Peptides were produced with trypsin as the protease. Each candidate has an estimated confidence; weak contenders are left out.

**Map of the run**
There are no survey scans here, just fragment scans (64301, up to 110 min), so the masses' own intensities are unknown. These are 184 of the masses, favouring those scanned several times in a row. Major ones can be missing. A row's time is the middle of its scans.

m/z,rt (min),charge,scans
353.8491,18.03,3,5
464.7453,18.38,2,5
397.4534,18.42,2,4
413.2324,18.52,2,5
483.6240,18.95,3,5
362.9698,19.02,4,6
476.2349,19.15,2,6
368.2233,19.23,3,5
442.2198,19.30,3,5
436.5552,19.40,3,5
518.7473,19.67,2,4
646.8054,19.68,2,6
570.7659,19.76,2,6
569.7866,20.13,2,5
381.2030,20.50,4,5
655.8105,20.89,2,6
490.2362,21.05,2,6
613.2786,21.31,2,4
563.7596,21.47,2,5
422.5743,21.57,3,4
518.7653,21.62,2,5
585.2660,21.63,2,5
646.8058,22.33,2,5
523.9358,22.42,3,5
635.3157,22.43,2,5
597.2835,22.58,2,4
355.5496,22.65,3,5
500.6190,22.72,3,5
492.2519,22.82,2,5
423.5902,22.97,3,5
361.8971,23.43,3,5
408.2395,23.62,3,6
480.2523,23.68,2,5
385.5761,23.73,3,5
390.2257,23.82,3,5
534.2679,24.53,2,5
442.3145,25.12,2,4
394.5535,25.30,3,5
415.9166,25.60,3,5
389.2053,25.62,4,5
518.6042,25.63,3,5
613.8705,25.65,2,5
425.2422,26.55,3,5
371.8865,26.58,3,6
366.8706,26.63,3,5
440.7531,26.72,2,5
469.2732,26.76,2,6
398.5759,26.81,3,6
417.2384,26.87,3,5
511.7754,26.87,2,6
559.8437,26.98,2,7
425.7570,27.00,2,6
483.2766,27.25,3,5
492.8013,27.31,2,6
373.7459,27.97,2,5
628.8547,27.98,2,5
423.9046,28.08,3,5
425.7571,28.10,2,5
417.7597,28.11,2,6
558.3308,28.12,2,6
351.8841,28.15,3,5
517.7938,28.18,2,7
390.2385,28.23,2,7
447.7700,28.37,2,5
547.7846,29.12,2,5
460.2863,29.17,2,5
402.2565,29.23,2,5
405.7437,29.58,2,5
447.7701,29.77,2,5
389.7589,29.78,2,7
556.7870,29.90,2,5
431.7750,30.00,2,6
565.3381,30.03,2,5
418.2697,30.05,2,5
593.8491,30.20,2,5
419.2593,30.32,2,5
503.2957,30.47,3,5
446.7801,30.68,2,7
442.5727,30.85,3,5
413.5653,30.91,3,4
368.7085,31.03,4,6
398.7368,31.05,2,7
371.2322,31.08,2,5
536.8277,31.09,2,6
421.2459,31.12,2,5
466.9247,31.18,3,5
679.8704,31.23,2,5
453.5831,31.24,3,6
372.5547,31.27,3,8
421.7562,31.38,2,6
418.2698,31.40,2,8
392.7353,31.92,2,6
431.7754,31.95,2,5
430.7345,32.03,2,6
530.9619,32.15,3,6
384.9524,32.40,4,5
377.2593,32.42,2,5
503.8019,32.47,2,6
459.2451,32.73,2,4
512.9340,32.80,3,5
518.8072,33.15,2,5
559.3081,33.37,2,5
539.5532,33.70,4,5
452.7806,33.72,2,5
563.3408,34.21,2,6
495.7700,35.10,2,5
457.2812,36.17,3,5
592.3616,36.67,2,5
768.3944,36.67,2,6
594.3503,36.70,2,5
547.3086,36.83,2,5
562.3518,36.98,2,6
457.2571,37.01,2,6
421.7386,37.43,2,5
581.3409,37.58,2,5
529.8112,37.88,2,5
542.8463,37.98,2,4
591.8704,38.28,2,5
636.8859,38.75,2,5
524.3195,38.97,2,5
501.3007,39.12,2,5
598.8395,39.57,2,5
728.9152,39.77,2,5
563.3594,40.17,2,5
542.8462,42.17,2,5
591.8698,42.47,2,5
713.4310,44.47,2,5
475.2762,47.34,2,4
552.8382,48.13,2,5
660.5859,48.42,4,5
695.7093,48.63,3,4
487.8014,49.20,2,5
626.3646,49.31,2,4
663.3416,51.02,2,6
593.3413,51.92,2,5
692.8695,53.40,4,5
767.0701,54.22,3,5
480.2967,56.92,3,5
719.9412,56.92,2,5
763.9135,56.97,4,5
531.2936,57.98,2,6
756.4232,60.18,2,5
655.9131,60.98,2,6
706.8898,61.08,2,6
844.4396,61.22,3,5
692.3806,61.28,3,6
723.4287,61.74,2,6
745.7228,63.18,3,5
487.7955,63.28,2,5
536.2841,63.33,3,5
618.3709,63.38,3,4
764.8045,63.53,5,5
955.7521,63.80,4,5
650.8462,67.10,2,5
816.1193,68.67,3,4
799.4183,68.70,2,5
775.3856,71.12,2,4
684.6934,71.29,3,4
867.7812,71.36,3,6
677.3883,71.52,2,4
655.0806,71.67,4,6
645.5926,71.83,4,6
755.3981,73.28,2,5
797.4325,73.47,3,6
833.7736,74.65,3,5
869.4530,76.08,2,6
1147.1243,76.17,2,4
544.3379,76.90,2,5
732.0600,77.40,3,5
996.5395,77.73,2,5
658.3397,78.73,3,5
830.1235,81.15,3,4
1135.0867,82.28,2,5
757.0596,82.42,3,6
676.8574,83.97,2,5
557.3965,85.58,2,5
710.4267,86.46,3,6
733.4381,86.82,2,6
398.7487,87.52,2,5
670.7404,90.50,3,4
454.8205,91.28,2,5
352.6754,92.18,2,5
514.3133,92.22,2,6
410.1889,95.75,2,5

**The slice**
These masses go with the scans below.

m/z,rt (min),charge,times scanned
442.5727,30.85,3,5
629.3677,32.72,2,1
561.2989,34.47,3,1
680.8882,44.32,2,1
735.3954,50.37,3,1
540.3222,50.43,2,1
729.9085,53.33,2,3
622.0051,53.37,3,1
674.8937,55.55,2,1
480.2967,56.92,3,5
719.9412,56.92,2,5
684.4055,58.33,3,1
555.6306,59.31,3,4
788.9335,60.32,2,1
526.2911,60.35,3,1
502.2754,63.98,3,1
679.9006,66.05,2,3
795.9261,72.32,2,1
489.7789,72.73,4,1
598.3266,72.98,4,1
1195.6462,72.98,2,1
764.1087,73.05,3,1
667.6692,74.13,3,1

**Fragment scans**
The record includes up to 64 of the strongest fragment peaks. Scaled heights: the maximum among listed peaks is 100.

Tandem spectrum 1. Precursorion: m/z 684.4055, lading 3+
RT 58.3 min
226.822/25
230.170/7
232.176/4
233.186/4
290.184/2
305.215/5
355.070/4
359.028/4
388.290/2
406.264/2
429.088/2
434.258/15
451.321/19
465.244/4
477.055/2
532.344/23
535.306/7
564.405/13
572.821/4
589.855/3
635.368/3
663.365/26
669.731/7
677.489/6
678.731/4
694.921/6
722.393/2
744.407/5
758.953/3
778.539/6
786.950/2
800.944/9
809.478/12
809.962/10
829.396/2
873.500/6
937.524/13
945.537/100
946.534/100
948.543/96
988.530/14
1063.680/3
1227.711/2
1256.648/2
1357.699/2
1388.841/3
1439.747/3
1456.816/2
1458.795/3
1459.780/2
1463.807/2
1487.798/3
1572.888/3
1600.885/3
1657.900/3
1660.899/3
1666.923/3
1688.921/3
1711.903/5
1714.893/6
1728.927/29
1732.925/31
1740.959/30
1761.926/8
ID: [+304.2071]-ETQPIDRETLLK[+304.2071] (0.99)
Marked peaks:
226.822/25 (unknown)
230.170/7 (unknown)
232.176/4 (unknown)
233.186/4 (unknown)
290.184/2 (unknown)
305.215/5 (intact tag)
355.070/4 (unknown)
359.028/4 (unknown)
388.290/2 (unknown)
406.264/2 (a_1)
429.088/2 (unknown)
434.258/15 (b_1)
451.321/19 (y_1)
465.244/4 (unknown)
477.055/2 (unknown)
532.344/23 (y_6 2+)
535.306/7 (b_2)
564.405/13 (y_2)
572.821/4 (b_7 2+)
589.855/3 (y_7 2+)
635.368/3 (a_3)
663.365/26 (b_3)
669.731/7 (unknown)
677.489/6 (y_3)
678.731/4 (precursor-NH3 3+)
694.921/6 (y_9 2+)
722.393/2 (unknown)
744.407/5 (b_10 2+)
758.953/3 (y_10 2+)
778.539/6 (y_4)
786.950/2 (unknown)
800.944/9 (b_11 2+)
809.478/12 (y_11 2+)
809.962/10 (unknown)
829.396/2 (unknown)
873.500/6 (b_5)
937.524/13 (unknown)
945.537/100 (unknown)
946.534/100 (unknown)
948.543/96 (unknown)
988.530/14 (b_6)
1063.680/3 (y_6)
1227.711/2 (unknown)
1256.648/2 (b_8-NH3)
1357.699/2 (b_9-NH3)
1388.841/3 (y_9)
1439.747/3 (unknown)
1456.816/2 (unknown)
1458.795/3 (unknown)
1459.780/2 (unknown)
1463.807/2 (unknown)
1487.798/3 (b_10)
1572.888/3 (a_11)
1600.885/3 (b_11)
1657.900/3 (unknown)
1660.899/3 (unknown)
1666.923/3 (unknown)
1688.921/3 (unknown)
1711.903/5 (unknown)
1714.893/6 (unknown)
1728.927/29 (unknown)
1732.925/31 (unknown)
1740.959/30 (unknown)
1761.926/8 (unknown)

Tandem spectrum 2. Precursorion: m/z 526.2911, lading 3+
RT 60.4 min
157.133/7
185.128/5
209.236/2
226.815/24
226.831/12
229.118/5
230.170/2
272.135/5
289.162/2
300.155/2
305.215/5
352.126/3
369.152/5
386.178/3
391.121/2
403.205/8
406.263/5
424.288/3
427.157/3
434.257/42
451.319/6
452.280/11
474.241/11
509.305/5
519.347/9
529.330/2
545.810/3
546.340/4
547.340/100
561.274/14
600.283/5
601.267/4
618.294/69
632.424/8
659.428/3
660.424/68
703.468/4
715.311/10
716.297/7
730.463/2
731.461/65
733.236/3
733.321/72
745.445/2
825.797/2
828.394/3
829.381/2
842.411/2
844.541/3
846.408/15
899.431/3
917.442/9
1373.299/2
ID: [+304.2071]-ELIAIDGSANNR (0.99)
Marked peaks:
157.133/7 (int IA-CO)
185.128/5 (int IA)
209.236/2 (unknown)
226.815/24 (unknown)
226.831/12 (unknown)
229.118/5 (int ID)
230.170/2 (unknown)
272.135/5 (y_2-NH3)
289.162/2 (y_2)
300.155/2 (int AID)
305.215/5 (intact tag)
352.126/3 (unknown)
369.152/5 (unknown)
386.178/3 (y_3-NH3)
391.121/2 (unknown)
403.205/8 (y_3)
406.263/5 (a_1)
424.288/3 (unknown)
427.157/3 (unknown)
434.257/42 (b_1)
451.319/6 (unknown)
452.280/11 (unknown)
474.241/11 (y_4)
509.305/5 (unknown)
519.347/9 (a_2)
529.330/2 (b_2-H2O)
545.810/3 (unknown)
546.340/4 (unknown)
547.340/100 (b_2)
561.274/14 (y_5)
600.283/5 (y_6-H2O)
601.267/4 (y_6-NH3)
618.294/69 (y_6)
632.424/8 (a_3)
659.428/3 (unknown)
660.424/68 (b_3)
703.468/4 (a_4)
715.311/10 (y_7-H2O)
716.297/7 (y_7-NH3)
730.463/2 (unknown)
731.461/65 (b_4)
733.236/3 (unknown)
733.321/72 (y_7)
745.445/2 (unknown)
825.797/2 (unknown)
828.394/3 (y_8-H2O)
829.381/2 (y_8-NH3)
842.411/2 (unknown)
844.541/3 (b_5)
846.408/15 (y_8)
899.431/3 (y_9-H2O)
917.442/9 (y_9)
1373.299/2 (unknown)

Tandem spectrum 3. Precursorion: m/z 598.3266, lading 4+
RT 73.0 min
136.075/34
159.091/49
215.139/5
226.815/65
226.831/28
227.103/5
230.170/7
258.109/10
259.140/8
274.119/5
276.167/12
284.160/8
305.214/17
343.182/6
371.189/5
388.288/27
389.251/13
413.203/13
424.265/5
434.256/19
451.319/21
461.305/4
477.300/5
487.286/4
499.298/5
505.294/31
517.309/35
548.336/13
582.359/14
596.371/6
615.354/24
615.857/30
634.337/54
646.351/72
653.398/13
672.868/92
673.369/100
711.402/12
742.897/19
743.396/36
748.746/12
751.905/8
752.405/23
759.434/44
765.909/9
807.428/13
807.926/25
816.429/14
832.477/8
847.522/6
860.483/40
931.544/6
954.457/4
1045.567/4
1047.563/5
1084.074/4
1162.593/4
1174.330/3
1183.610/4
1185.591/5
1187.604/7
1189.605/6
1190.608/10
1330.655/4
ID: [+304.2071]-EAEYK[+304.2071]DWTIEQITR (0.99)
Marked peaks:
136.075/34 (immonium Y)
159.091/49 (immonium W)
215.139/5 (int TI)
226.815/65 (unknown)
226.831/28 (unknown)
227.103/5 (unknown)
230.170/7 (unknown)
258.109/10 (int EQ)
259.140/8 (y_2-NH3)
274.119/5 (unknown)
276.167/12 (y_2)
284.160/8 (unknown)
305.214/17 (intact tag)
343.182/6 (unknown)
371.189/5 (int IEQ)
388.288/27 (unknown)
389.251/13 (y_3)
413.203/13 (unknown)
424.265/5 (unknown)
434.256/19 (b_1)
451.319/21 (unknown)
461.305/4 (unknown)
477.300/5 (a_2)
487.286/4 (b_2-H2O)
499.298/5 (y_4-H2O)
505.294/31 (b_2)
517.309/35 (y_4)
548.336/13 (int K[+304.2071]D)
582.359/14 (unknown)
596.371/6 (int YK[+304.2071])
615.354/24 (b_5 2+)
615.857/30 (b_5 2+ 13C)
634.337/54 (b_3)
646.351/72 (y_5)
653.398/13 (unknown)
672.868/92 (b_6 2+)
673.369/100 (b_6 2+ 13C)
711.402/12 (int YK[+304.2071]D)
742.897/19 (unknown)
743.396/36 (unknown)
748.746/12 (unknown)
751.905/8 (unknown)
752.405/23 (unknown)
759.434/44 (y_6)
765.909/9 (b_7 2+)
807.428/13 (b_8-H2O 2+)
807.926/25 (b_8-H2O 2+ 13C)
816.429/14 (b_8 2+)
832.477/8 (unknown)
847.522/6 (unknown)
860.483/40 (y_7)
931.544/6 (unknown)
954.457/4 (unknown)
1045.567/4 (unknown)
1047.563/5 (unknown)
1084.074/4 (unknown)
1162.593/4 (unknown)
1174.330/3 (unknown)
1183.610/4 (unknown)
1185.591/5 (unknown)
1187.604/7 (unknown)
1189.605/6 (unknown)
1190.608/10 (unknown)
1330.655/4 (unknown)

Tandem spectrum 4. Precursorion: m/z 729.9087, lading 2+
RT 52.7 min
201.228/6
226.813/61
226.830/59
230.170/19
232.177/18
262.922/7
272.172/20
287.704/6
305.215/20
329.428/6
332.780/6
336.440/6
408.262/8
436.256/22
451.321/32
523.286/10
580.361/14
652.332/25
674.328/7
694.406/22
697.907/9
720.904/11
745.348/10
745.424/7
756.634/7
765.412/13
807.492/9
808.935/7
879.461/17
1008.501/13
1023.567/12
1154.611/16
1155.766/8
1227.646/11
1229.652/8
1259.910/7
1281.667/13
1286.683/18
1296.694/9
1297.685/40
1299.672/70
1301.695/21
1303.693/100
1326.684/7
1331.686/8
ID: [+304.2071]-MSELNEK[+304.2071] (0.99)
Marked peaks:
201.228/6 (unknown)
226.813/61 (unknown)
226.830/59 (unknown)
230.170/19 (unknown)
232.177/18 (unknown)
262.922/7 (unknown)
272.172/20 (unknown)
287.704/6 (unknown)
305.215/20 (intact tag)
329.428/6 (unknown)
332.780/6 (unknown)
336.440/6 (unknown)
408.262/8 (a_1)
436.256/22 (b_1)
451.321/32 (y_1)
523.286/10 (b_2)
580.361/14 (y_2)
652.332/25 (b_3)
674.328/7 (unknown)
694.406/22 (y_3)
697.907/9 (unknown)
720.904/11 (precursor-H2O 2+)
745.348/10 (unknown)
745.424/7 (unknown)
756.634/7 (unknown)
765.412/13 (b_4)
807.492/9 (y_4)
808.935/7 (unknown)
879.461/17 (b_5)
1008.501/13 (b_6)
1023.567/12 (y_6)
1154.611/16 (unknown)
1155.766/8 (unknown)
1227.646/11 (unknown)
1229.652/8 (unknown)
1259.910/7 (unknown)
1281.667/13 (unknown)
1286.683/18 (unknown)
1296.694/9 (unknown)
1297.685/40 (unknown)
1299.672/70 (unknown)
1301.695/21 (unknown)
1303.693/100 (unknown)
1326.684/7 (unknown)
1331.686/8 (unknown)

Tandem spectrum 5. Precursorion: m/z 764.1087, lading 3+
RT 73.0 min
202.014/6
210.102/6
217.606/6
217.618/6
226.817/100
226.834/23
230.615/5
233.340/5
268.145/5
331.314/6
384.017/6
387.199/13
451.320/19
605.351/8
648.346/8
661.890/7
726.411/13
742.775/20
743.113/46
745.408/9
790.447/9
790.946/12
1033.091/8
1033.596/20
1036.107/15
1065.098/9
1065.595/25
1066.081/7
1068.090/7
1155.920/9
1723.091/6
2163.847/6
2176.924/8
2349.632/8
ID: [+304.2071]-DVEK[+304.2071]ELEQLM[+15.9949]K[+304.2071] (0.90)
Marked peaks:
202.014/6 (unknown)
210.102/6 (unknown)
217.606/6 (unknown)
217.618/6 (unknown)
226.817/100 (unknown)
226.834/23 (unknown)
230.615/5 (unknown)
233.340/5 (unknown)
268.145/5 (unknown)
331.314/6 (unknown)
384.017/6 (unknown)
387.199/13 (unknown)
451.320/19 (y_1)
605.351/8 (b_5 2+)
648.346/8 (b_3)
661.890/7 (b_6 2+)
726.411/13 (b_7 2+)
742.775/20 (precursor-CH4SO 3+)
743.113/46 (precursor-CH4SO 3+ 13C)
745.408/9 (unknown)
790.447/9 (b_8 2+)
790.946/12 (b_8 2+ 13C)
1033.091/8 (unknown)
1033.596/20 (unknown)
1036.107/15 (unknown)
1065.098/9 (unknown)
1065.595/25 (unknown)
1066.081/7 (unknown)
1068.090/7 (unknown)
1155.920/9 (unknown)
1723.091/6 (unknown)
2163.847/6 (unknown)
2176.924/8 (unknown)
2349.632/8 (unknown)

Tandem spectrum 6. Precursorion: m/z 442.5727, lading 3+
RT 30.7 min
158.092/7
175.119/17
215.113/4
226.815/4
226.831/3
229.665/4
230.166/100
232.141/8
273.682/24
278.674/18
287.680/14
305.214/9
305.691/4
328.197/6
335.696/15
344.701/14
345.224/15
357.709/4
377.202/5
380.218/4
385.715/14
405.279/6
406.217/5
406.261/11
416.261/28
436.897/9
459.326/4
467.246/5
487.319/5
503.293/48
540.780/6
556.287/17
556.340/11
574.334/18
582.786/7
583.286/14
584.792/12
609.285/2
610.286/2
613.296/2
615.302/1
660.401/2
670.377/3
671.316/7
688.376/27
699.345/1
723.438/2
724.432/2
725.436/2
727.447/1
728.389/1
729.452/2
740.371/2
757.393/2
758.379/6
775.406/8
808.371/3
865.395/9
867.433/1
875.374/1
ID: [+304.2071]-RGHDYFAR (0.99)
Marked peaks:
158.092/7 (y_1-NH3)
175.119/17 (y_1)
215.113/4 (unknown)
226.815/4 (unknown)
226.831/3 (unknown)
229.665/4 (unknown)
230.166/100 (unknown)
232.141/8 (unknown)
273.682/24 (unknown)
278.674/18 (unknown)
287.680/14 (unknown)
305.214/9 (intact tag)
305.691/4 (unknown)
328.197/6 (b_3 2+)
335.696/15 (unknown)
344.701/14 (unknown)
345.224/15 (unknown)
357.709/4 (unknown)
377.202/5 (b_4-NH3 2+)
380.218/4 (unknown)
385.715/14 (b_4 2+)
405.279/6 (unknown)
406.217/5 (unknown)
406.261/11 (unknown)
416.261/28 (unknown)
436.897/9 (precursor-NH3 3+)
459.326/4 (unknown)
467.246/5 (b_5 2+)
487.319/5 (unknown)
503.293/48 (unknown)
540.780/6 (b_6 2+)
556.287/17 (y_4)
556.340/11 (unknown)
574.334/18 (unknown)
582.786/7 (unknown)
583.286/14 (unknown)
584.792/12 (unknown)
609.285/2 (unknown)
610.286/2 (unknown)
613.296/2 (unknown)
615.302/1 (unknown)
660.401/2 (unknown)
670.377/3 (unknown)
671.316/7 (y_5)
688.376/27 (unknown)
699.345/1 (unknown)
723.438/2 (unknown)
724.432/2 (unknown)
725.436/2 (unknown)
727.447/1 (unknown)
728.389/1 (unknown)
729.452/2 (unknown)
740.371/2 (unknown)
757.393/2 (unknown)
758.379/6 (unknown)
775.406/8 (unknown)
808.371/3 (y_6)
865.395/9 (y_7)
867.433/1 (unknown)
875.374/1 (unknown)

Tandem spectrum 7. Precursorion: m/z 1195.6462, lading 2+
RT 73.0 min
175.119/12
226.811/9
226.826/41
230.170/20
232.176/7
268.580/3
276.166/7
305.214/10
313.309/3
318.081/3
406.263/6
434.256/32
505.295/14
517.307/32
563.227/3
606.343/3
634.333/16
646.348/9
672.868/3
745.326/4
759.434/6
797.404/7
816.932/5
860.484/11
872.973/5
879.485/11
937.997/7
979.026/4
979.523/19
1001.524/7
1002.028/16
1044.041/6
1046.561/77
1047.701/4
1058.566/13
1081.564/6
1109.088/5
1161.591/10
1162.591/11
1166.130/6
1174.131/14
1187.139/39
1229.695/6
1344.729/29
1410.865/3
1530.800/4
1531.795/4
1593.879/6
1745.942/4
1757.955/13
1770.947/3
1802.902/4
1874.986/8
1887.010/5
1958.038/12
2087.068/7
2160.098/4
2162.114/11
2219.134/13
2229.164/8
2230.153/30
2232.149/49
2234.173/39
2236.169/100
The same neutral mass as scan 3, at another charge and at about the same time. The peaks in common include that scan's b_1, b_2, b_3, y_2, y_4, y_5, y_6 and y_7.
ID: [+304.2071]-EAEYK[+304.2071]DWTIEQITR (0.99)
Marked peaks:
175.119/12 (y_1)
226.811/9 (unknown)
226.826/41 (unknown)
230.170/20 (unknown)
232.176/7 (unknown)
268.580/3 (unknown)
276.166/7 (y_2)
305.214/10 (intact tag)
313.309/3 (unknown)
318.081/3 (unknown)
406.263/6 (a_1)
434.256/32 (b_1)
505.295/14 (b_2)
517.307/32 (y_4)
563.227/3 (unknown)
606.343/3 (a_3)
634.333/16 (b_3)
646.348/9 (y_5)
672.868/3 (unknown)
745.326/4 (unknown)
759.434/6 (y_6)
797.404/7 (b_4)
816.932/5 (unknown)
860.484/11 (y_7)
872.973/5 (b_9 2+)
879.485/11 (unknown)
937.997/7 (unknown)
979.026/4 (y_13 2+)
979.523/19 (unknown)
1001.524/7 (b_11 2+)
1002.028/16 (b_11 2+ 13C)
1044.041/6 (unknown)
1046.561/77 (y_8)
1047.701/4 (unknown)
1058.566/13 (unknown)
1081.564/6 (unknown)
1109.088/5 (unknown)
1161.591/10 (y_9)
1162.591/11 (y_9 13C)
1166.130/6 (unknown)
1174.131/14 (unknown)
1187.139/39 (precursor-NH3 2+)
1229.695/6 (b_5)
1344.729/29 (b_6)
1410.865/3 (unknown)
1530.800/4 (b_7)
1531.795/4 (b_7 13C)
1593.879/6 (y_10)
1745.942/4 (unknown)
1757.955/13 (unknown)
1770.947/3 (unknown)
1802.902/4 (unknown)
1874.986/8 (unknown)
1887.010/5 (unknown)
1958.038/12 (unknown)
2087.068/7 (unknown)
2160.098/4 (unknown)
2162.114/11 (unknown)
2219.134/13 (unknown)
2229.164/8 (unknown)
2230.153/30 (unknown)
2232.149/49 (unknown)
2234.173/39 (unknown)
2236.169/100 (unknown)

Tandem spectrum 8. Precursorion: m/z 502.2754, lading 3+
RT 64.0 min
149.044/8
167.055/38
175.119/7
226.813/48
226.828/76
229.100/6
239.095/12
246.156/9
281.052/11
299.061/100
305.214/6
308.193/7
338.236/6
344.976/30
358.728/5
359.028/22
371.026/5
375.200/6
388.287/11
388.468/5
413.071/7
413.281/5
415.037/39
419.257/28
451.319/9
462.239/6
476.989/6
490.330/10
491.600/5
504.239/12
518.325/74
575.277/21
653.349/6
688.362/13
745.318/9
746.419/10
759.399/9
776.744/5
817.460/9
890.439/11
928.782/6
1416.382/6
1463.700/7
ID: [+304.2071]-NVPMALAEEAR (0.99)
Marked peaks:
149.044/8 (unknown)
167.055/38 (unknown)
175.119/7 (y_1)
226.813/48 (unknown)
226.828/76 (unknown)
229.100/6 (unknown)
239.095/12 (unknown)
246.156/9 (y_2)
281.052/11 (unknown)
299.061/100 (unknown)
305.214/6 (intact tag)
308.193/7 (unknown)
338.236/6 (unknown)
344.976/30 (unknown)
358.728/5 (unknown)
359.028/22 (unknown)
371.026/5 (unknown)
375.200/6 (y_3)
388.287/11 (unknown)
388.468/5 (unknown)
413.071/7 (unknown)
413.281/5 (unknown)
415.037/39 (unknown)
419.257/28 (b_1)
451.319/9 (unknown)
462.239/6 (unknown)
476.989/6 (unknown)
490.330/10 (a_2)
491.600/5 (unknown)
504.239/12 (y_4)
518.325/74 (b_2)
575.277/21 (y_5)
653.349/6 (unknown)
688.362/13 (y_6)
745.318/9 (unknown)
746.419/10 (b_4)
759.399/9 (y_7)
776.744/5 (unknown)
817.460/9 (b_5)
890.439/11 (y_8)
928.782/6 (unknown)
1416.382/6 (unknown)
1463.700/7 (unknown)

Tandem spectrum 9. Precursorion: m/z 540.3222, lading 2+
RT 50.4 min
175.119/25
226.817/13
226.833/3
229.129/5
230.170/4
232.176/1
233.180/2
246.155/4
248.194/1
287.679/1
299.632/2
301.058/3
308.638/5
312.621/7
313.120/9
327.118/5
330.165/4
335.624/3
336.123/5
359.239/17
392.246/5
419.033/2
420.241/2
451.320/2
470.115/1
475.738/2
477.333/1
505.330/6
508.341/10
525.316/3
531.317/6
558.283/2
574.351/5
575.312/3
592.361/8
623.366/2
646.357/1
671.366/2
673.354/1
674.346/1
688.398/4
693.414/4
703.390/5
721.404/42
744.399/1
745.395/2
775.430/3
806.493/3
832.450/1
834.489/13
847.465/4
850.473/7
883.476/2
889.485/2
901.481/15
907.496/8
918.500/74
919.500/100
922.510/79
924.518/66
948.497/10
ID: [+304.2071]-SLSEIAR (0.45); alternatively [+304.2071]-SLSELAR (0.45); alternatively other (0.10)
Mass alone cannot separate the I and L versions.
Marked peaks (first sequence):
175.119/25 (y_1)
226.817/13 (unknown)
226.833/3 (unknown)
229.129/5 (y_2-NH3)
230.170/4 (unknown)
232.176/1 (unknown)
233.180/2 (unknown)
246.155/4 (y_2)
248.194/1 (unknown)
287.679/1 (unknown)
299.632/2 (unknown)
301.058/3 (unknown)
308.638/5 (unknown)
312.621/7 (unknown)
313.120/9 (unknown)
327.118/5 (unknown)
330.165/4 (int LSE)
335.624/3 (unknown)
336.123/5 (unknown)
359.239/17 (y_3)
392.246/5 (b_1)
419.033/2 (unknown)
420.241/2 (unknown)
451.320/2 (unknown)
470.115/1 (unknown)
475.738/2 (unknown)
477.333/1 (a_2)
505.330/6 (b_2)
508.341/10 (unknown)
525.316/3 (unknown)
531.317/6 (precursor-H2O 2+)
558.283/2 (y_5-NH3)
574.351/5 (b_3-H2O)
575.312/3 (y_5)
592.361/8 (b_3)
623.366/2 (unknown)
646.357/1 (unknown)
671.366/2 (y_6-NH3)
673.354/1 (unknown)
674.346/1 (unknown)
688.398/4 (y_6)
693.414/4 (unknown)
703.390/5 (b_4-H2O)
721.404/42 (b_4)
744.399/1 (unknown)
745.395/2 (unknown)
775.430/3 (unknown)
806.493/3 (a_5)
832.450/1 (unknown)
834.489/13 (b_5)
847.465/4 (unknown)
850.473/7 (unknown)
883.476/2 (unknown)
889.485/2 (unknown)
901.481/15 (unknown)
907.496/8 (unknown)
918.500/74 (unknown)
919.500/100 (unknown)
922.510/79 (unknown)
924.518/66 (unknown)
948.497/10 (unknown)

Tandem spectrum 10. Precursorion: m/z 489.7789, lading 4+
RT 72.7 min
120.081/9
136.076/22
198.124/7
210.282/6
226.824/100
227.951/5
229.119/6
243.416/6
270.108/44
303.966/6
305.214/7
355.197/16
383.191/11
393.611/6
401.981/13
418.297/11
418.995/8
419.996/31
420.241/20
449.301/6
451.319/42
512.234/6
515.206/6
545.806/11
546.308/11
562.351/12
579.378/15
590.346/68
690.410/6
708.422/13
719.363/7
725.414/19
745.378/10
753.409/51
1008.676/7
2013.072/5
ID: [+304.2071]-DIGYLPGDIEQK[+304.2071] (0.99)
Marked peaks:
120.081/9 (unknown)
136.076/22 (immonium Y)
198.124/7 (unknown)
210.282/6 (unknown)
226.824/100 (unknown)
227.951/5 (unknown)
229.119/6 (int DI)
243.416/6 (unknown)
270.108/44 (int PGD)
303.966/6 (unknown)
305.214/7 (intact tag)
355.197/16 (unknown)
383.191/11 (int LPGD)
393.611/6 (unknown)
401.981/13 (unknown)
418.297/11 (unknown)
418.995/8 (unknown)
419.996/31 (unknown)
420.241/20 (b_1)
449.301/6 (unknown)
451.319/42 (y_1)
512.234/6 (int PGDIE)
515.206/6 (unknown)
545.806/11 (y_7 2+)
546.308/11 (y_7 2+ 13C)
562.351/12 (a_3)
579.378/15 (y_2)
590.346/68 (b_3)
690.410/6 (y_3-H2O)
708.422/13 (y_3)
719.363/7 (unknown)
725.414/19 (a_4)
745.378/10 (unknown)
753.409/51 (b_4)
1008.676/7 (unknown)
2013.072/5 (unknown)

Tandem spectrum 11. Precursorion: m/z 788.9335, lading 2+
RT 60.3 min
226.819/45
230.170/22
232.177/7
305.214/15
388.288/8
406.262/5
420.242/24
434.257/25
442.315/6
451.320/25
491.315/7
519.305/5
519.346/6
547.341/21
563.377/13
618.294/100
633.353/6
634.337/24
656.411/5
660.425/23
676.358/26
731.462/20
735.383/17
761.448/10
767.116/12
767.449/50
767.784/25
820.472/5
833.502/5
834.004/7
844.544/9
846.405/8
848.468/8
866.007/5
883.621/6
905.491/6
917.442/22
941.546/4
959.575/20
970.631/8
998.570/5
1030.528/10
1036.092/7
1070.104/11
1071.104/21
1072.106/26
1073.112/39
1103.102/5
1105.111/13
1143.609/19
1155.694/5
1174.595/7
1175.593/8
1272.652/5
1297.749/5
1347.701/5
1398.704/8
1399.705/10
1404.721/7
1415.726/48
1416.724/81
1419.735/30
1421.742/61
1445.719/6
Same neutral mass as scan 2, in a different charge state and at about the same time. The peaks in common include scan 2's b_1, b_2, b_3, b_4, b_5, y_6, y_8 and y_9.
ID: [+304.2071]-ELIAIDGSANNR (0.99)
Marked peaks:
226.819/45 (unknown)
230.170/22 (unknown)
232.177/7 (unknown)
305.214/15 (intact tag)
388.288/8 (unknown)
406.262/5 (a_1)
420.242/24 (unknown)
434.257/25 (b_1)
442.315/6 (unknown)
451.320/25 (unknown)
491.315/7 (unknown)
519.305/5 (unknown)
519.346/6 (a_2)
547.341/21 (b_2)
563.377/13 (unknown)
618.294/100 (y_6)
633.353/6 (unknown)
634.337/24 (unknown)
656.411/5 (unknown)
660.425/23 (b_3)
676.358/26 (unknown)
731.462/20 (b_4)
735.383/17 (unknown)
761.448/10 (unknown)
767.116/12 (unknown)
767.449/50 (unknown)
767.784/25 (unknown)
820.472/5 (unknown)
833.502/5 (unknown)
834.004/7 (unknown)
844.544/9 (b_5)
846.405/8 (y_8)
848.468/8 (unknown)
866.007/5 (unknown)
883.621/6 (unknown)
905.491/6 (unknown)
917.442/22 (y_9)
941.546/4 (unknown)
959.575/20 (b_6)
970.631/8 (unknown)
998.570/5 (unknown)
1030.528/10 (y_10)
1036.092/7 (unknown)
1070.104/11 (unknown)
1071.104/21 (unknown)
1072.106/26 (unknown)
1073.112/39 (unknown)
1103.102/5 (unknown)
1105.111/13 (unknown)
1143.609/19 (y_11)
1155.694/5 (unknown)
1174.595/7 (unknown)
1175.593/8 (unknown)
1272.652/5 (unknown)
1297.749/5 (unknown)
1347.701/5 (unknown)
1398.704/8 (unknown)
1399.705/10 (unknown)
1404.721/7 (unknown)
1415.726/48 (unknown)
1416.724/81 (unknown)
1419.735/30 (unknown)
1421.742/61 (unknown)
1445.719/6 (unknown)
Looks chimeric with: [+304.2071]-DVDTLGM[+15.9949]ADIEK[+304.2071]K[+304.2071] [z=3] - 451.320 (y_1), 519.305 (b_2), 634.337 (b_3), 735.383 (b_4), 848.468 (b_5), 883.621 (y_2), 905.491 (b_6)

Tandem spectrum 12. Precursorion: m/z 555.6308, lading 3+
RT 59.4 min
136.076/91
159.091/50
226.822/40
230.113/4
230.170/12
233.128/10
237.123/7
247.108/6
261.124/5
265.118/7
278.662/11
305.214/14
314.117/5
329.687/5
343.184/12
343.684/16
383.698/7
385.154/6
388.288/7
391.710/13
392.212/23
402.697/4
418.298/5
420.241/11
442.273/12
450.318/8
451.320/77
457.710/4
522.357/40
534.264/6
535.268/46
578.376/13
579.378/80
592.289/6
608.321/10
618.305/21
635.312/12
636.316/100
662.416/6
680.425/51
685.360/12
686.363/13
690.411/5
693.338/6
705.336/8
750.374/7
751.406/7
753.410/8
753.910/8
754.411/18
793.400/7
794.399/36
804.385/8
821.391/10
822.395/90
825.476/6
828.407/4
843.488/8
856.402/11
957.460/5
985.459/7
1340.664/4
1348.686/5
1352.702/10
ID: [+304.2071]-DN[+0.9840]TWYTGAK[+304.2071] (0.99)
Marked peaks:
136.076/91 (immonium Y)
159.091/50 (immonium W)
226.822/40 (unknown)
230.113/4 (int TGA)
230.170/12 (unknown)
233.128/10 (unknown)
237.123/7 (int YT-CO)
247.108/6 (int YT-H2O)
261.124/5 (unknown)
265.118/7 (int YT)
278.662/11 (unknown)
305.214/14 (intact tag)
314.117/5 (unknown)
329.687/5 (unknown)
343.184/12 (unknown)
343.684/16 (unknown)
383.698/7 (unknown)
385.154/6 (unknown)
388.288/7 (unknown)
391.710/13 (unknown)
392.212/23 (unknown)
402.697/4 (unknown)
418.298/5 (unknown)
420.241/11 (b_1)
442.273/12 (unknown)
450.318/8 (unknown)
451.320/77 (y_1)
457.710/4 (unknown)
522.357/40 (y_2)
534.264/6 (unknown)
535.268/46 (b_2)
578.376/13 (unknown)
579.378/80 (y_3)
592.289/6 (unknown)
608.321/10 (a_3)
618.305/21 (b_3-H2O)
635.312/12 (unknown)
636.316/100 (b_3)
662.416/6 (y_4-H2O)
680.425/51 (y_4)
685.360/12 (unknown)
686.363/13 (unknown)
690.411/5 (unknown)
693.338/6 (unknown)
705.336/8 (unknown)
750.374/7 (unknown)
751.406/7 (unknown)
753.410/8 (unknown)
753.910/8 (unknown)
754.411/18 (unknown)
793.400/7 (unknown)
794.399/36 (a_4)
804.385/8 (b_4-H2O)
821.391/10 (unknown)
822.395/90 (b_4)
825.476/6 (y_5-H2O)
828.407/4 (unknown)
843.488/8 (y_5)
856.402/11 (unknown)
957.460/5 (a_5)
985.459/7 (b_5)
1340.664/4 (unknown)
1348.686/5 (unknown)
1352.702/10 (unknown)

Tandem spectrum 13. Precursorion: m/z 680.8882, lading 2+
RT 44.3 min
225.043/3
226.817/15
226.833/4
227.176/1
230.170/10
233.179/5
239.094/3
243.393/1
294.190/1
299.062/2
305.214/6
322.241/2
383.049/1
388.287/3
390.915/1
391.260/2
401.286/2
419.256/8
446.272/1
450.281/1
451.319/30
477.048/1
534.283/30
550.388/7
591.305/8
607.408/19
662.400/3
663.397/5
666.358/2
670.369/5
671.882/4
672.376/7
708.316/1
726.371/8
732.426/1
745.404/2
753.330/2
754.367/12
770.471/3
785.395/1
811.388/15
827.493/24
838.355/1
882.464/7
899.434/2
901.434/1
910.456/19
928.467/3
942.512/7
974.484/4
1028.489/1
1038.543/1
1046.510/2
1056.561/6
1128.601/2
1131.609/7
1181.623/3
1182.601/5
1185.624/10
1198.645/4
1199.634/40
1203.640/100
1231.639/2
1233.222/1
ID: [+304.2071]-NDGYGVK[+304.2071] (0.99)
Marked peaks:
225.043/3 (unknown)
226.817/15 (unknown)
226.833/4 (unknown)
227.176/1 (unknown)
230.170/10 (unknown)
233.179/5 (unknown)
239.094/3 (unknown)
243.393/1 (unknown)
294.190/1 (unknown)
299.062/2 (unknown)
305.214/6 (intact tag)
322.241/2 (unknown)
383.049/1 (unknown)
388.287/3 (unknown)
390.915/1 (unknown)
391.260/2 (a_1)
401.286/2 (unknown)
419.256/8 (b_1)
446.272/1 (unknown)
450.281/1 (unknown)
451.319/30 (y_1)
477.048/1 (unknown)
534.283/30 (b_2)
550.388/7 (y_2)
591.305/8 (b_3)
607.408/19 (y_3)
662.400/3 (unknown)
663.397/5 (unknown)
666.358/2 (unknown)
670.369/5 (unknown)
671.882/4 (precursor-H2O 2+)
672.376/7 (precursor-NH3 2+)
708.316/1 (unknown)
726.371/8 (a_4)
732.426/1 (unknown)
745.404/2 (unknown)
753.330/2 (unknown)
754.367/12 (b_4)
770.471/3 (y_4)
785.395/1 (unknown)
811.388/15 (b_5)
827.493/24 (y_5)
838.355/1 (unknown)
882.464/7 (a_6)
899.434/2 (unknown)
901.434/1 (unknown)
910.456/19 (b_6)
928.467/3 (unknown)
942.512/7 (y_6)
974.484/4 (unknown)
1028.489/1 (unknown)
1038.543/1 (unknown)
1046.510/2 (unknown)
1056.561/6 (unknown)
1128.601/2 (unknown)
1131.609/7 (unknown)
1181.623/3 (unknown)
1182.601/5 (unknown)
1185.624/10 (unknown)
1198.645/4 (unknown)
1199.634/40 (unknown)
1203.640/100 (unknown)
1231.639/2 (unknown)
1233.222/1 (unknown)

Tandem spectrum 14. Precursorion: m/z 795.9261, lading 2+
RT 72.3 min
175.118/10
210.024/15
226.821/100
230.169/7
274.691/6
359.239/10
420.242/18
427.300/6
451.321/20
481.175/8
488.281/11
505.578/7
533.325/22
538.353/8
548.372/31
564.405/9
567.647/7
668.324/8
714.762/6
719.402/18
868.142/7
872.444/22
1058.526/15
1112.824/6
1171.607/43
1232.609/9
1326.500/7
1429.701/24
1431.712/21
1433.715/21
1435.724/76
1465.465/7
ID: [+304.2071]-DIWPSAQ[+0.9840]EIAR (0.95)
Marked peaks:
175.118/10 (y_1)
210.024/15 (unknown)
226.821/100 (unknown)
230.169/7 (unknown)
274.691/6 (unknown)
359.239/10 (y_3)
420.242/18 (b_1)
427.300/6 (unknown)
451.321/20 (unknown)
481.175/8 (unknown)
488.281/11 (y_4)
505.578/7 (unknown)
533.325/22 (b_2)
538.353/8 (unknown)
548.372/31 (unknown)
564.405/9 (unknown)
567.647/7 (unknown)
668.324/8 (unknown)
714.762/6 (unknown)
719.402/18 (b_3)
868.142/7 (unknown)
872.444/22 (y_8)
1058.526/15 (y_9)
1112.824/6 (unknown)
1171.607/43 (y_10)
1232.609/9 (b_8)
1326.500/7 (unknown)
1429.701/24 (unknown)
1431.712/21 (unknown)
1433.715/21 (unknown)
1435.724/76 (unknown)
1465.465/7 (unknown)

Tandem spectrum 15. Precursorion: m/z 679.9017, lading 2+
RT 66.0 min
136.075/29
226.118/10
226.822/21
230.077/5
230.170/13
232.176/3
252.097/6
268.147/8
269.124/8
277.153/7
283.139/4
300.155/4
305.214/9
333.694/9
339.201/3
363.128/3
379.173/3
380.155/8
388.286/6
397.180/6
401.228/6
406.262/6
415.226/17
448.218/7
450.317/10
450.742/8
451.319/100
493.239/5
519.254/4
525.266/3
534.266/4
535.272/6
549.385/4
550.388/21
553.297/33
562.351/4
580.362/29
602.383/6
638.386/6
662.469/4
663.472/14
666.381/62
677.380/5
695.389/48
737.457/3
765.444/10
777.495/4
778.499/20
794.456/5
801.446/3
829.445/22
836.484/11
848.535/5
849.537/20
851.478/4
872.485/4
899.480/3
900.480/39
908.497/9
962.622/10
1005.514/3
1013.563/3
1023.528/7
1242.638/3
ID: NGPQLADLVK[+304.2071] (0.99)
Marked peaks:
136.075/29 (unknown)
226.118/10 (unknown)
226.822/21 (unknown)
230.077/5 (unknown)
230.170/13 (unknown)
232.176/3 (unknown)
252.097/6 (b_3-NH3)
268.147/8 (unknown)
269.124/8 (b_3)
277.153/7 (unknown)
283.139/4 (int GPQ)
300.155/4 (int LAD)
305.214/9 (intact tag)
333.694/9 (unknown)
339.201/3 (int PQL)
363.128/3 (unknown)
379.173/3 (b_4-H2O)
380.155/8 (b_4-NH3)
388.286/6 (unknown)
397.180/6 (b_4)
401.228/6 (unknown)
406.262/6 (unknown)
415.226/17 (unknown)
448.218/7 (unknown)
450.317/10 (unknown)
450.742/8 (unknown)
451.319/100 (y_1)
493.239/5 (b_5-NH3)
519.254/4 (unknown)
525.266/3 (int PQLAD)
534.266/4 (unknown)
535.272/6 (unknown)
549.385/4 (unknown)
550.388/21 (y_2)
553.297/33 (unknown)
562.351/4 (unknown)
580.362/29 (unknown)
602.383/6 (unknown)
638.386/6 (unknown)
662.469/4 (unknown)
663.472/14 (y_3)
666.381/62 (unknown)
677.380/5 (unknown)
695.389/48 (unknown)
737.457/3 (unknown)
765.444/10 (unknown)
777.495/4 (unknown)
778.499/20 (y_4)
794.456/5 (unknown)
801.446/3 (unknown)
829.445/22 (unknown)
836.484/11 (unknown)
848.535/5 (unknown)
849.537/20 (y_5)
851.478/4 (unknown)
872.485/4 (unknown)
899.480/3 (unknown)
900.480/39 (unknown)
908.497/9 (unknown)
962.622/10 (y_6)
1005.514/3 (unknown)
1013.563/3 (unknown)
1023.528/7 (unknown)
1242.638/3 (unknown)

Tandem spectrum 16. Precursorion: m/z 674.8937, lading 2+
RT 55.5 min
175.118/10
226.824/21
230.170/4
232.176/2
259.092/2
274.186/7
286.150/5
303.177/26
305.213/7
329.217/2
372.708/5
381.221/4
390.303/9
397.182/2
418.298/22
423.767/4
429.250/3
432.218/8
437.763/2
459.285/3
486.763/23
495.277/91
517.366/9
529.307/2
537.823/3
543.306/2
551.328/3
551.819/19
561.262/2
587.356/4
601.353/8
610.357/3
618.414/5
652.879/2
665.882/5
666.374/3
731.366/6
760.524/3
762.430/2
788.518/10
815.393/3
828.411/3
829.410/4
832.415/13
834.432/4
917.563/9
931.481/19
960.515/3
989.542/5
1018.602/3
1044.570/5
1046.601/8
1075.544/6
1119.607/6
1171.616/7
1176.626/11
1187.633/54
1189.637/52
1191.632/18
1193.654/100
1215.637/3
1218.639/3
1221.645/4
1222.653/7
ID: [+304.2071]-IVTGIEEQR (0.99)
Marked peaks:
175.118/10 (y_1)
226.824/21 (unknown)
230.170/4 (unknown)
232.176/2 (unknown)
259.092/2 (unknown)
274.186/7 (unknown)
286.150/5 (y_2-NH3)
303.177/26 (y_2)
305.213/7 (intact tag)
329.217/2 (unknown)
372.708/5 (unknown)
381.221/4 (unknown)
390.303/9 (a_1)
397.182/2 (unknown)
418.298/22 (b_1)
423.767/4 (unknown)
429.250/3 (unknown)
432.218/8 (y_3)
437.763/2 (unknown)
459.285/3 (unknown)
486.763/23 (unknown)
495.277/91 (unknown)
517.366/9 (b_2)
529.307/2 (unknown)
537.823/3 (unknown)
543.306/2 (unknown)
551.328/3 (unknown)
551.819/19 (unknown)
561.262/2 (y_4)
587.356/4 (unknown)
601.353/8 (unknown)
610.357/3 (unknown)
618.414/5 (b_3)
652.879/2 (unknown)
665.882/5 (precursor-H2O 2+)
666.374/3 (precursor-NH3 2+)
731.366/6 (y_6)
760.524/3 (a_5)
762.430/2 (unknown)
788.518/10 (b_5)
815.393/3 (y_7-NH3)
828.411/3 (unknown)
829.410/4 (unknown)
832.415/13 (y_7)
834.432/4 (unknown)
917.563/9 (b_6)
931.481/19 (y_8)
960.515/3 (unknown)
989.542/5 (unknown)
1018.602/3 (a_7)
1044.570/5 (unknown)
1046.601/8 (b_7)
1075.544/6 (unknown)
1119.607/6 (unknown)
1171.616/7 (unknown)
1176.626/11 (unknown)
1187.633/54 (unknown)
1189.637/52 (unknown)
1191.632/18 (unknown)
1193.654/100 (unknown)
1215.637/3 (unknown)
1218.639/3 (unknown)
1221.645/4 (unknown)
1222.653/7 (unknown)

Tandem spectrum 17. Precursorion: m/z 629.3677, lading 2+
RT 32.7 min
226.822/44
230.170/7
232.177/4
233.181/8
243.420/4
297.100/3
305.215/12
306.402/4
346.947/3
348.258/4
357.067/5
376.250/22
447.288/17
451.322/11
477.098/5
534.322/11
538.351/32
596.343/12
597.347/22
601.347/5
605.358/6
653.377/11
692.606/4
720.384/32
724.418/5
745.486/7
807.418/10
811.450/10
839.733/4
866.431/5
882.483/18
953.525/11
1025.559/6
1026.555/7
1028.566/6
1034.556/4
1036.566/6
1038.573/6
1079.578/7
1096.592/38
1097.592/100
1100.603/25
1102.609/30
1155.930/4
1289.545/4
ID: [+304.2071]-AASADSK[+304.2071] (0.99)
Marked peaks:
226.822/44 (unknown)
230.170/7 (unknown)
232.177/4 (unknown)
233.181/8 (unknown)
243.420/4 (unknown)
297.100/3 (unknown)
305.215/12 (intact tag)
306.402/4 (unknown)
346.947/3 (unknown)
348.258/4 (a_1)
357.067/5 (unknown)
376.250/22 (b_1)
447.288/17 (b_2)
451.322/11 (y_1)
477.098/5 (unknown)
534.322/11 (b_3)
538.351/32 (y_2)
596.343/12 (unknown)
597.347/22 (unknown)
601.347/5 (unknown)
605.358/6 (b_4)
653.377/11 (y_3)
692.606/4 (unknown)
720.384/32 (b_5)
724.418/5 (y_4)
745.486/7 (unknown)
807.418/10 (b_6)
811.450/10 (y_5)
839.733/4 (unknown)
866.431/5 (unknown)
882.483/18 (y_6)
953.525/11 (unknown)
1025.559/6 (unknown)
1026.555/7 (unknown)
1028.566/6 (unknown)
1034.556/4 (unknown)
1036.566/6 (unknown)
1038.573/6 (unknown)
1079.578/7 (unknown)
1096.592/38 (unknown)
1097.592/100 (unknown)
1100.603/25 (unknown)
1102.609/30 (unknown)
1155.930/4 (unknown)
1289.545/4 (unknown)

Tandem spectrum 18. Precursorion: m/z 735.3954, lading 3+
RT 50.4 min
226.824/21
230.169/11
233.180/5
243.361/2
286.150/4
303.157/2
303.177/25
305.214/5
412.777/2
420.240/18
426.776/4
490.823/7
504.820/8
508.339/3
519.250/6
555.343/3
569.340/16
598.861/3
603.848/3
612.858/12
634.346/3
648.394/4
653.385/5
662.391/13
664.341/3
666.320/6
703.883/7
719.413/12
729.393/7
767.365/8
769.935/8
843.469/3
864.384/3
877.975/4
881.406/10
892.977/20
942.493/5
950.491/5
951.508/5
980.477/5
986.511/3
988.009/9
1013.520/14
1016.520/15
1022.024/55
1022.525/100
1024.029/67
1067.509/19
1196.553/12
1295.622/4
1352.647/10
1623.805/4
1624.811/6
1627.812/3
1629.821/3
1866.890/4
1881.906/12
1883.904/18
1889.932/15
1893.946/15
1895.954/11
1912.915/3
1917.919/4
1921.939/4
ID: [+304.2071]-DK[+304.2071]GVESVNTFSEQR (0.99)
Marked peaks:
226.824/21 (unknown)
230.169/11 (unknown)
233.180/5 (unknown)
243.361/2 (unknown)
286.150/4 (y_2-NH3)
303.157/2 (unknown)
303.177/25 (y_2)
305.214/5 (intact tag)
412.777/2 (unknown)
420.240/18 (b_1)
426.776/4 (b_2 2+)
490.823/7 (unknown)
504.820/8 (b_4 2+)
508.339/3 (unknown)
519.250/6 (y_4)
555.343/3 (unknown)
569.340/16 (b_5 2+)
598.861/3 (unknown)
603.848/3 (b_6-H2O 2+)
612.858/12 (b_6 2+)
634.346/3 (unknown)
648.394/4 (unknown)
653.385/5 (b_7-H2O 2+)
662.391/13 (b_7 2+)
664.341/3 (unknown)
666.320/6 (y_5)
703.883/7 (unknown)
719.413/12 (b_8 2+)
729.393/7 (precursor-H2O 3+)
767.365/8 (y_6)
769.935/8 (b_9 2+)
843.469/3 (b_10 2+)
864.384/3 (y_7-NH3)
877.975/4 (b_11-H2O 2+)
881.406/10 (y_7)
892.977/20 (y_13 2+)
942.493/5 (unknown)
950.491/5 (unknown)
951.508/5 (b_12 2+)
980.477/5 (y_8)
986.511/3 (unknown)
988.009/9 (unknown)
1013.520/14 (unknown)
1016.520/15 (unknown)
1022.024/55 (unknown)
1022.525/100 (unknown)
1024.029/67 (unknown)
1067.509/19 (y_9)
1196.553/12 (y_10)
1295.622/4 (y_11)
1352.647/10 (y_12)
1623.805/4 (unknown)
1624.811/6 (unknown)
1627.812/3 (unknown)
1629.821/3 (unknown)
1866.890/4 (unknown)
1881.906/12 (unknown)
1883.904/18 (unknown)
1889.932/15 (unknown)
1893.946/15 (unknown)
1895.954/11 (unknown)
1912.915/3 (unknown)
1917.919/4 (unknown)
1921.939/4 (unknown)

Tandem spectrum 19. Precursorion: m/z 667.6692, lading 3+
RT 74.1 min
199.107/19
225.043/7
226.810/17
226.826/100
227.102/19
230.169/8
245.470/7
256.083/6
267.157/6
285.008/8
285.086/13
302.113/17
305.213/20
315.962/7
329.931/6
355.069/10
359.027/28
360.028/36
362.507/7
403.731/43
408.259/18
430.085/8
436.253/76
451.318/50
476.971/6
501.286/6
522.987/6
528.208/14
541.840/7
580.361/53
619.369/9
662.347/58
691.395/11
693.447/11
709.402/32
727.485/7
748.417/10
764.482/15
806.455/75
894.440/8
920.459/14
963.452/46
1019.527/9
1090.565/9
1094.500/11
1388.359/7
ID: [+304.2071]-MPQ[+0.9840]WDMTPEEK[+304.2071] (0.98)
Marked peaks:
199.107/19 (int TP)
225.043/7 (unknown)
226.810/17 (unknown)
226.826/100 (unknown)
227.102/19 (int PQ[+0.9840])
230.169/8 (unknown)
245.470/7 (unknown)
256.083/6 (unknown)
267.157/6 (unknown)
285.008/8 (unknown)
285.086/13 (unknown)
302.113/17 (int WD)
305.213/20 (intact tag)
315.962/7 (unknown)
329.931/6 (unknown)
355.069/10 (unknown)
359.027/28 (unknown)
360.028/36 (unknown)
362.507/7 (unknown)
403.731/43 (y_4 2+)
408.259/18 (a_1)
430.085/8 (unknown)
436.253/76 (b_1)
451.318/50 (y_1)
476.971/6 (unknown)
501.286/6 (unknown)
522.987/6 (unknown)
528.208/14 (int PQ[+0.9840]WD)
541.840/7 (unknown)
580.361/53 (y_2)
619.369/9 (unknown)
662.347/58 (b_3)
691.395/11 (y_3-H2O)
693.447/11 (unknown)
709.402/32 (y_3)
727.485/7 (unknown)
748.417/10 (unknown)
764.482/15 (unknown)
806.455/75 (y_4)
894.440/8 (unknown)
920.459/14 (unknown)
963.452/46 (b_5)
1019.527/9 (unknown)
1090.565/9 (unknown)
1094.500/11 (b_6)
1388.359/7 (unknown)

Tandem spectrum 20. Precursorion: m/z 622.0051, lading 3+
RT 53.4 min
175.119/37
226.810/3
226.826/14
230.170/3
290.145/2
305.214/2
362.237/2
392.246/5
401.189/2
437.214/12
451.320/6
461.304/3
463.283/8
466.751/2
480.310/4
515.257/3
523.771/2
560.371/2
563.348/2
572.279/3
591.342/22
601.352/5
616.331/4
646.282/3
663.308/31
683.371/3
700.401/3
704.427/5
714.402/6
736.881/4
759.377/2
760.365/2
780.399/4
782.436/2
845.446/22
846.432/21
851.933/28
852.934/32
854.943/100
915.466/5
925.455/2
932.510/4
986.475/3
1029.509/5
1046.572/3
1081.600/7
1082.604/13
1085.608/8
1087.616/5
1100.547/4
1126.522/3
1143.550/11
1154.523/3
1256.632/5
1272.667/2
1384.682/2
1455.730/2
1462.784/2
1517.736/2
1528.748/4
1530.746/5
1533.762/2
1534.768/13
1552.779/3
ID: [+304.2071]-SAQINNIRPEFDR (0.99)
Marked peaks:
175.119/37 (y_1)
226.810/3 (unknown)
226.826/14 (unknown)
230.170/3 (unknown)
290.145/2 (y_2)
305.214/2 (intact tag)
362.237/2 (unknown)
392.246/5 (b_1)
401.189/2 (unknown)
437.214/12 (y_3)
451.320/6 (unknown)
461.304/3 (unknown)
463.283/8 (b_2)
466.751/2 (y_7 2+)
480.310/4 (unknown)
515.257/3 (y_8-NH3 2+)
523.771/2 (y_8 2+)
560.371/2 (unknown)
563.348/2 (a_3)
572.279/3 (y_9-NH3 2+)
591.342/22 (b_3)
601.352/5 (b_8 2+)
616.331/4 (precursor-NH3 3+)
646.282/3 (y_5-NH3)
663.308/31 (y_5)
683.371/3 (unknown)
700.401/3 (unknown)
704.427/5 (b_4)
714.402/6 (b_10 2+)
736.881/4 (y_12 2+)
759.377/2 (unknown)
760.365/2 (unknown)
780.399/4 (unknown)
782.436/2 (unknown)
845.446/22 (b_12 2+)
846.432/21 (unknown)
851.933/28 (unknown)
852.934/32 (unknown)
854.943/100 (unknown)
915.466/5 (y_7-NH3)
925.455/2 (unknown)
932.510/4 (b_6)
986.475/3 (unknown)
1029.509/5 (y_8-NH3)
1046.572/3 (unknown)
1081.600/7 (unknown)
1082.604/13 (unknown)
1085.608/8 (unknown)
1087.616/5 (unknown)
1100.547/4 (unknown)
1126.522/3 (unknown)
1143.550/11 (y_9-NH3)
1154.523/3 (unknown)
1256.632/5 (y_10-NH3)
1272.667/2 (unknown)
1384.682/2 (unknown)
1455.730/2 (y_12-NH3)
1462.784/2 (unknown)
1517.736/2 (unknown)
1528.748/4 (unknown)
1530.746/5 (unknown)
1533.762/2 (unknown)
1534.768/13 (unknown)
1552.779/3 (unknown)

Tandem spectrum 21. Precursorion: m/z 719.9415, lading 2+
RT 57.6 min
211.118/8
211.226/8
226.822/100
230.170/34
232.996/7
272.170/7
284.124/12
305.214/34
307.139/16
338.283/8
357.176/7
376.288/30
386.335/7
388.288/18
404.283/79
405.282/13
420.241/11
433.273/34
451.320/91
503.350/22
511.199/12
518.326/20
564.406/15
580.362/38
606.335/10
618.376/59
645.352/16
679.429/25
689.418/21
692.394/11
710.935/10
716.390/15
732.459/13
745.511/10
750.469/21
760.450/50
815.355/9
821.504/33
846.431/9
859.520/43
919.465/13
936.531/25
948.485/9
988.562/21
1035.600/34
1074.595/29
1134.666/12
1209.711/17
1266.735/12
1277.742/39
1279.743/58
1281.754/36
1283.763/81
ID: [+304.2071]-VVDAAVEK[+304.2071] (0.99)
Marked peaks:
211.118/8 (unknown)
211.226/8 (unknown)
226.822/100 (unknown)
230.170/34 (unknown)
232.996/7 (unknown)
272.170/7 (unknown)
284.124/12 (unknown)
305.214/34 (intact tag)
307.139/16 (unknown)
338.283/8 (unknown)
357.176/7 (int VDAA)
376.288/30 (a_1)
386.335/7 (unknown)
388.288/18 (unknown)
404.283/79 (b_1)
405.282/13 (unknown)
420.241/11 (unknown)
433.273/34 (unknown)
451.320/91 (y_1)
503.350/22 (b_2)
511.199/12 (unknown)
518.326/20 (unknown)
564.406/15 (unknown)
580.362/38 (y_2)
606.335/10 (unknown)
618.376/59 (b_3)
645.352/16 (unknown)
679.429/25 (y_3)
689.418/21 (b_4)
692.394/11 (unknown)
710.935/10 (precursor-H2O 2+)
716.390/15 (unknown)
732.459/13 (y_4-H2O)
745.511/10 (unknown)
750.469/21 (y_4)
760.450/50 (b_5)
815.355/9 (unknown)
821.504/33 (y_5)
846.431/9 (unknown)
859.520/43 (b_6)
919.465/13 (unknown)
936.531/25 (y_6)
948.485/9 (unknown)
988.562/21 (b_7)
1035.600/34 (y_7)
1074.595/29 (unknown)
1134.666/12 (unknown)
1209.711/17 (unknown)
1266.735/12 (unknown)
1277.742/39 (unknown)
1279.743/58 (unknown)
1281.754/36 (unknown)
1283.763/81 (unknown)

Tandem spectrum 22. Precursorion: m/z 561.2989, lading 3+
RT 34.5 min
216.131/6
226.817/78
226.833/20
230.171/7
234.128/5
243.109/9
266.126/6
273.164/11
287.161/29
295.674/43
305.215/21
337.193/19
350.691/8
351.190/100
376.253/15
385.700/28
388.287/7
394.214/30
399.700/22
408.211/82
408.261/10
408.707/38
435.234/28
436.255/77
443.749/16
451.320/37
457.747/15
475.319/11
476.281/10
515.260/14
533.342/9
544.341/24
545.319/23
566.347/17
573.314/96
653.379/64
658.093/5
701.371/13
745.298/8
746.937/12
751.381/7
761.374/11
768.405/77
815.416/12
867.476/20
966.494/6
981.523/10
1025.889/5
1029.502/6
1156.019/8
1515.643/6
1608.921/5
ID: [+304.2071]-MHQNVN[+0.9840]SDK[+304.2071] (0.99)
Marked peaks:
216.131/6 (unknown)
226.817/78 (unknown)
226.833/20 (unknown)
230.171/7 (unknown)
234.128/5 (unknown)
243.109/9 (int QN)
266.126/6 (int HQ)
273.164/11 (unknown)
287.161/29 (b_2 2+)
295.674/43 (unknown)
305.215/21 (intact tag)
337.193/19 (unknown)
350.691/8 (unknown)
351.190/100 (b_3 2+)
376.253/15 (unknown)
385.700/28 (unknown)
388.287/7 (unknown)
394.214/30 (unknown)
399.700/22 (b_4-NH3 2+)
408.211/82 (b_4 2+)
408.261/10 (a_1)
408.707/38 (unknown)
435.234/28 (unknown)
436.255/77 (b_1)
443.749/16 (unknown)
451.320/37 (y_1)
457.747/15 (b_5 2+)
475.319/11 (unknown)
476.281/10 (unknown)
515.260/14 (b_6 2+)
533.342/9 (unknown)
544.341/24 (unknown)
545.319/23 (a_2)
566.347/17 (y_2)
573.314/96 (b_2)
653.379/64 (y_3)
658.093/5 (unknown)
701.371/13 (b_3)
745.298/8 (unknown)
746.937/12 (unknown)
751.381/7 (y_4-NH3)
761.374/11 (unknown)
768.405/77 (y_4)
815.416/12 (b_4)
867.476/20 (y_5)
966.494/6 (unknown)
981.523/10 (y_6)
1025.889/5 (unknown)
1029.502/6 (b_6)
1156.019/8 (unknown)
1515.643/6 (unknown)
1608.921/5 (unknown)

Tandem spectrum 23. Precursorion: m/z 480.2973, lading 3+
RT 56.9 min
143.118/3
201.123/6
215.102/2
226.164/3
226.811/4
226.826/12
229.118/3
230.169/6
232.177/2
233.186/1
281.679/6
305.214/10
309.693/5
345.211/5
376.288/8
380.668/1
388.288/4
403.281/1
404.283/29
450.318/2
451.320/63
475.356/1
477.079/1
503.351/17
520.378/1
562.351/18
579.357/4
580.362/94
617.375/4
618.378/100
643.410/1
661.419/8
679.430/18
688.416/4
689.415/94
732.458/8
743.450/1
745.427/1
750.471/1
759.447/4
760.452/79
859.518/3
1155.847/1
The same neutral mass as scan 21, in a different charge state. The peaks in common include scan 21's b_3, b_4, b_5, b_6, y_1, y_2, y_3 and y_4.
ID: [+304.2071]-VVDAAVEK[+304.2071] (0.99)
Marked peaks:
143.118/3 (unknown)
201.123/6 (int VE-CO)
215.102/2 (int VD)
226.164/3 (y_1 2+)
226.811/4 (unknown)
226.826/12 (unknown)
229.118/3 (int VE)
230.169/6 (unknown)
232.177/2 (unknown)
233.186/1 (unknown)
281.679/6 (y_2-H2O 2+)
305.214/10 (intact tag)
309.693/5 (unknown)
345.211/5 (unknown)
376.288/8 (a_1)
380.668/1 (unknown)
388.288/4 (unknown)
403.281/1 (unknown)
404.283/29 (b_1)
450.318/2 (unknown)
451.320/63 (y_1)
475.356/1 (a_2)
477.079/1 (unknown)
503.351/17 (b_2)
520.378/1 (unknown)
562.351/18 (y_2-H2O)
579.357/4 (unknown)
580.362/94 (y_2)
617.375/4 (unknown)
618.378/100 (b_3)
643.410/1 (unknown)
661.419/8 (y_3-H2O)
679.430/18 (y_3)
688.416/4 (unknown)
689.415/94 (b_4)
732.458/8 (y_4-H2O)
743.450/1 (unknown)
745.427/1 (unknown)
750.471/1 (y_4)
759.447/4 (unknown)
760.452/79 (b_5)
859.518/3 (b_6)
1155.847/1 (unknown)

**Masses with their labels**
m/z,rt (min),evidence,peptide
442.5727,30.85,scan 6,[+304.2071]-RGHDYFAR
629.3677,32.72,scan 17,[+304.2071]-AASADSK[+304.2071]
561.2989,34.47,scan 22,[+304.2071]-MHQNVN[+0.9840]SDK[+304.2071]
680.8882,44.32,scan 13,[+304.2071]-NDGYGVK[+304.2071]
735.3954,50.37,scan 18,[+304.2071]-DK[+304.2071]GVESVNTFSEQR
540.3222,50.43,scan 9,[+304.2071]-SLSEIAR (I or L uncertain)
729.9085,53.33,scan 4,[+304.2071]-MSELNEK[+304.2071]
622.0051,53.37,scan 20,[+304.2071]-SAQINNIRPEFDR
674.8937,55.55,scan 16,[+304.2071]-IVTGIEEQR
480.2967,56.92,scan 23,[+304.2071]-VVDAAVEK[+304.2071]
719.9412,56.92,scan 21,[+304.2071]-VVDAAVEK[+304.2071]
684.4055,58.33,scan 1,[+304.2071]-ETQPIDRETLLK[+304.2071]
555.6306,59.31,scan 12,[+304.2071]-DN[+0.9840]TWYTGAK[+304.2071]
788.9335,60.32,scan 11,[+304.2071]-ELIAIDGSANNR
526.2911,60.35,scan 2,[+304.2071]-ELIAIDGSANNR
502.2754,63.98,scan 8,[+304.2071]-NVPMALAEEAR
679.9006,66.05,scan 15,NGPQLADLVK[+304.2071]
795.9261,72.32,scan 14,[+304.2071]-DIWPSAQ[+0.9840]EIAR
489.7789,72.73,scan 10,[+304.2071]-DIGYLPGDIEQK[+304.2071]
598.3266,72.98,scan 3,[+304.2071]-EAEYK[+304.2071]DWTIEQITR
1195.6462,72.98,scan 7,[+304.2071]-EAEYK[+304.2071]DWTIEQITR
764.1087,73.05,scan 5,[+304.2071]-DVEK[+304.2071]ELEQLM[+15.9949]K[+304.2071]
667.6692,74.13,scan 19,[+304.2071]-MPQ[+0.9840]WDMTPEEK[+304.2071]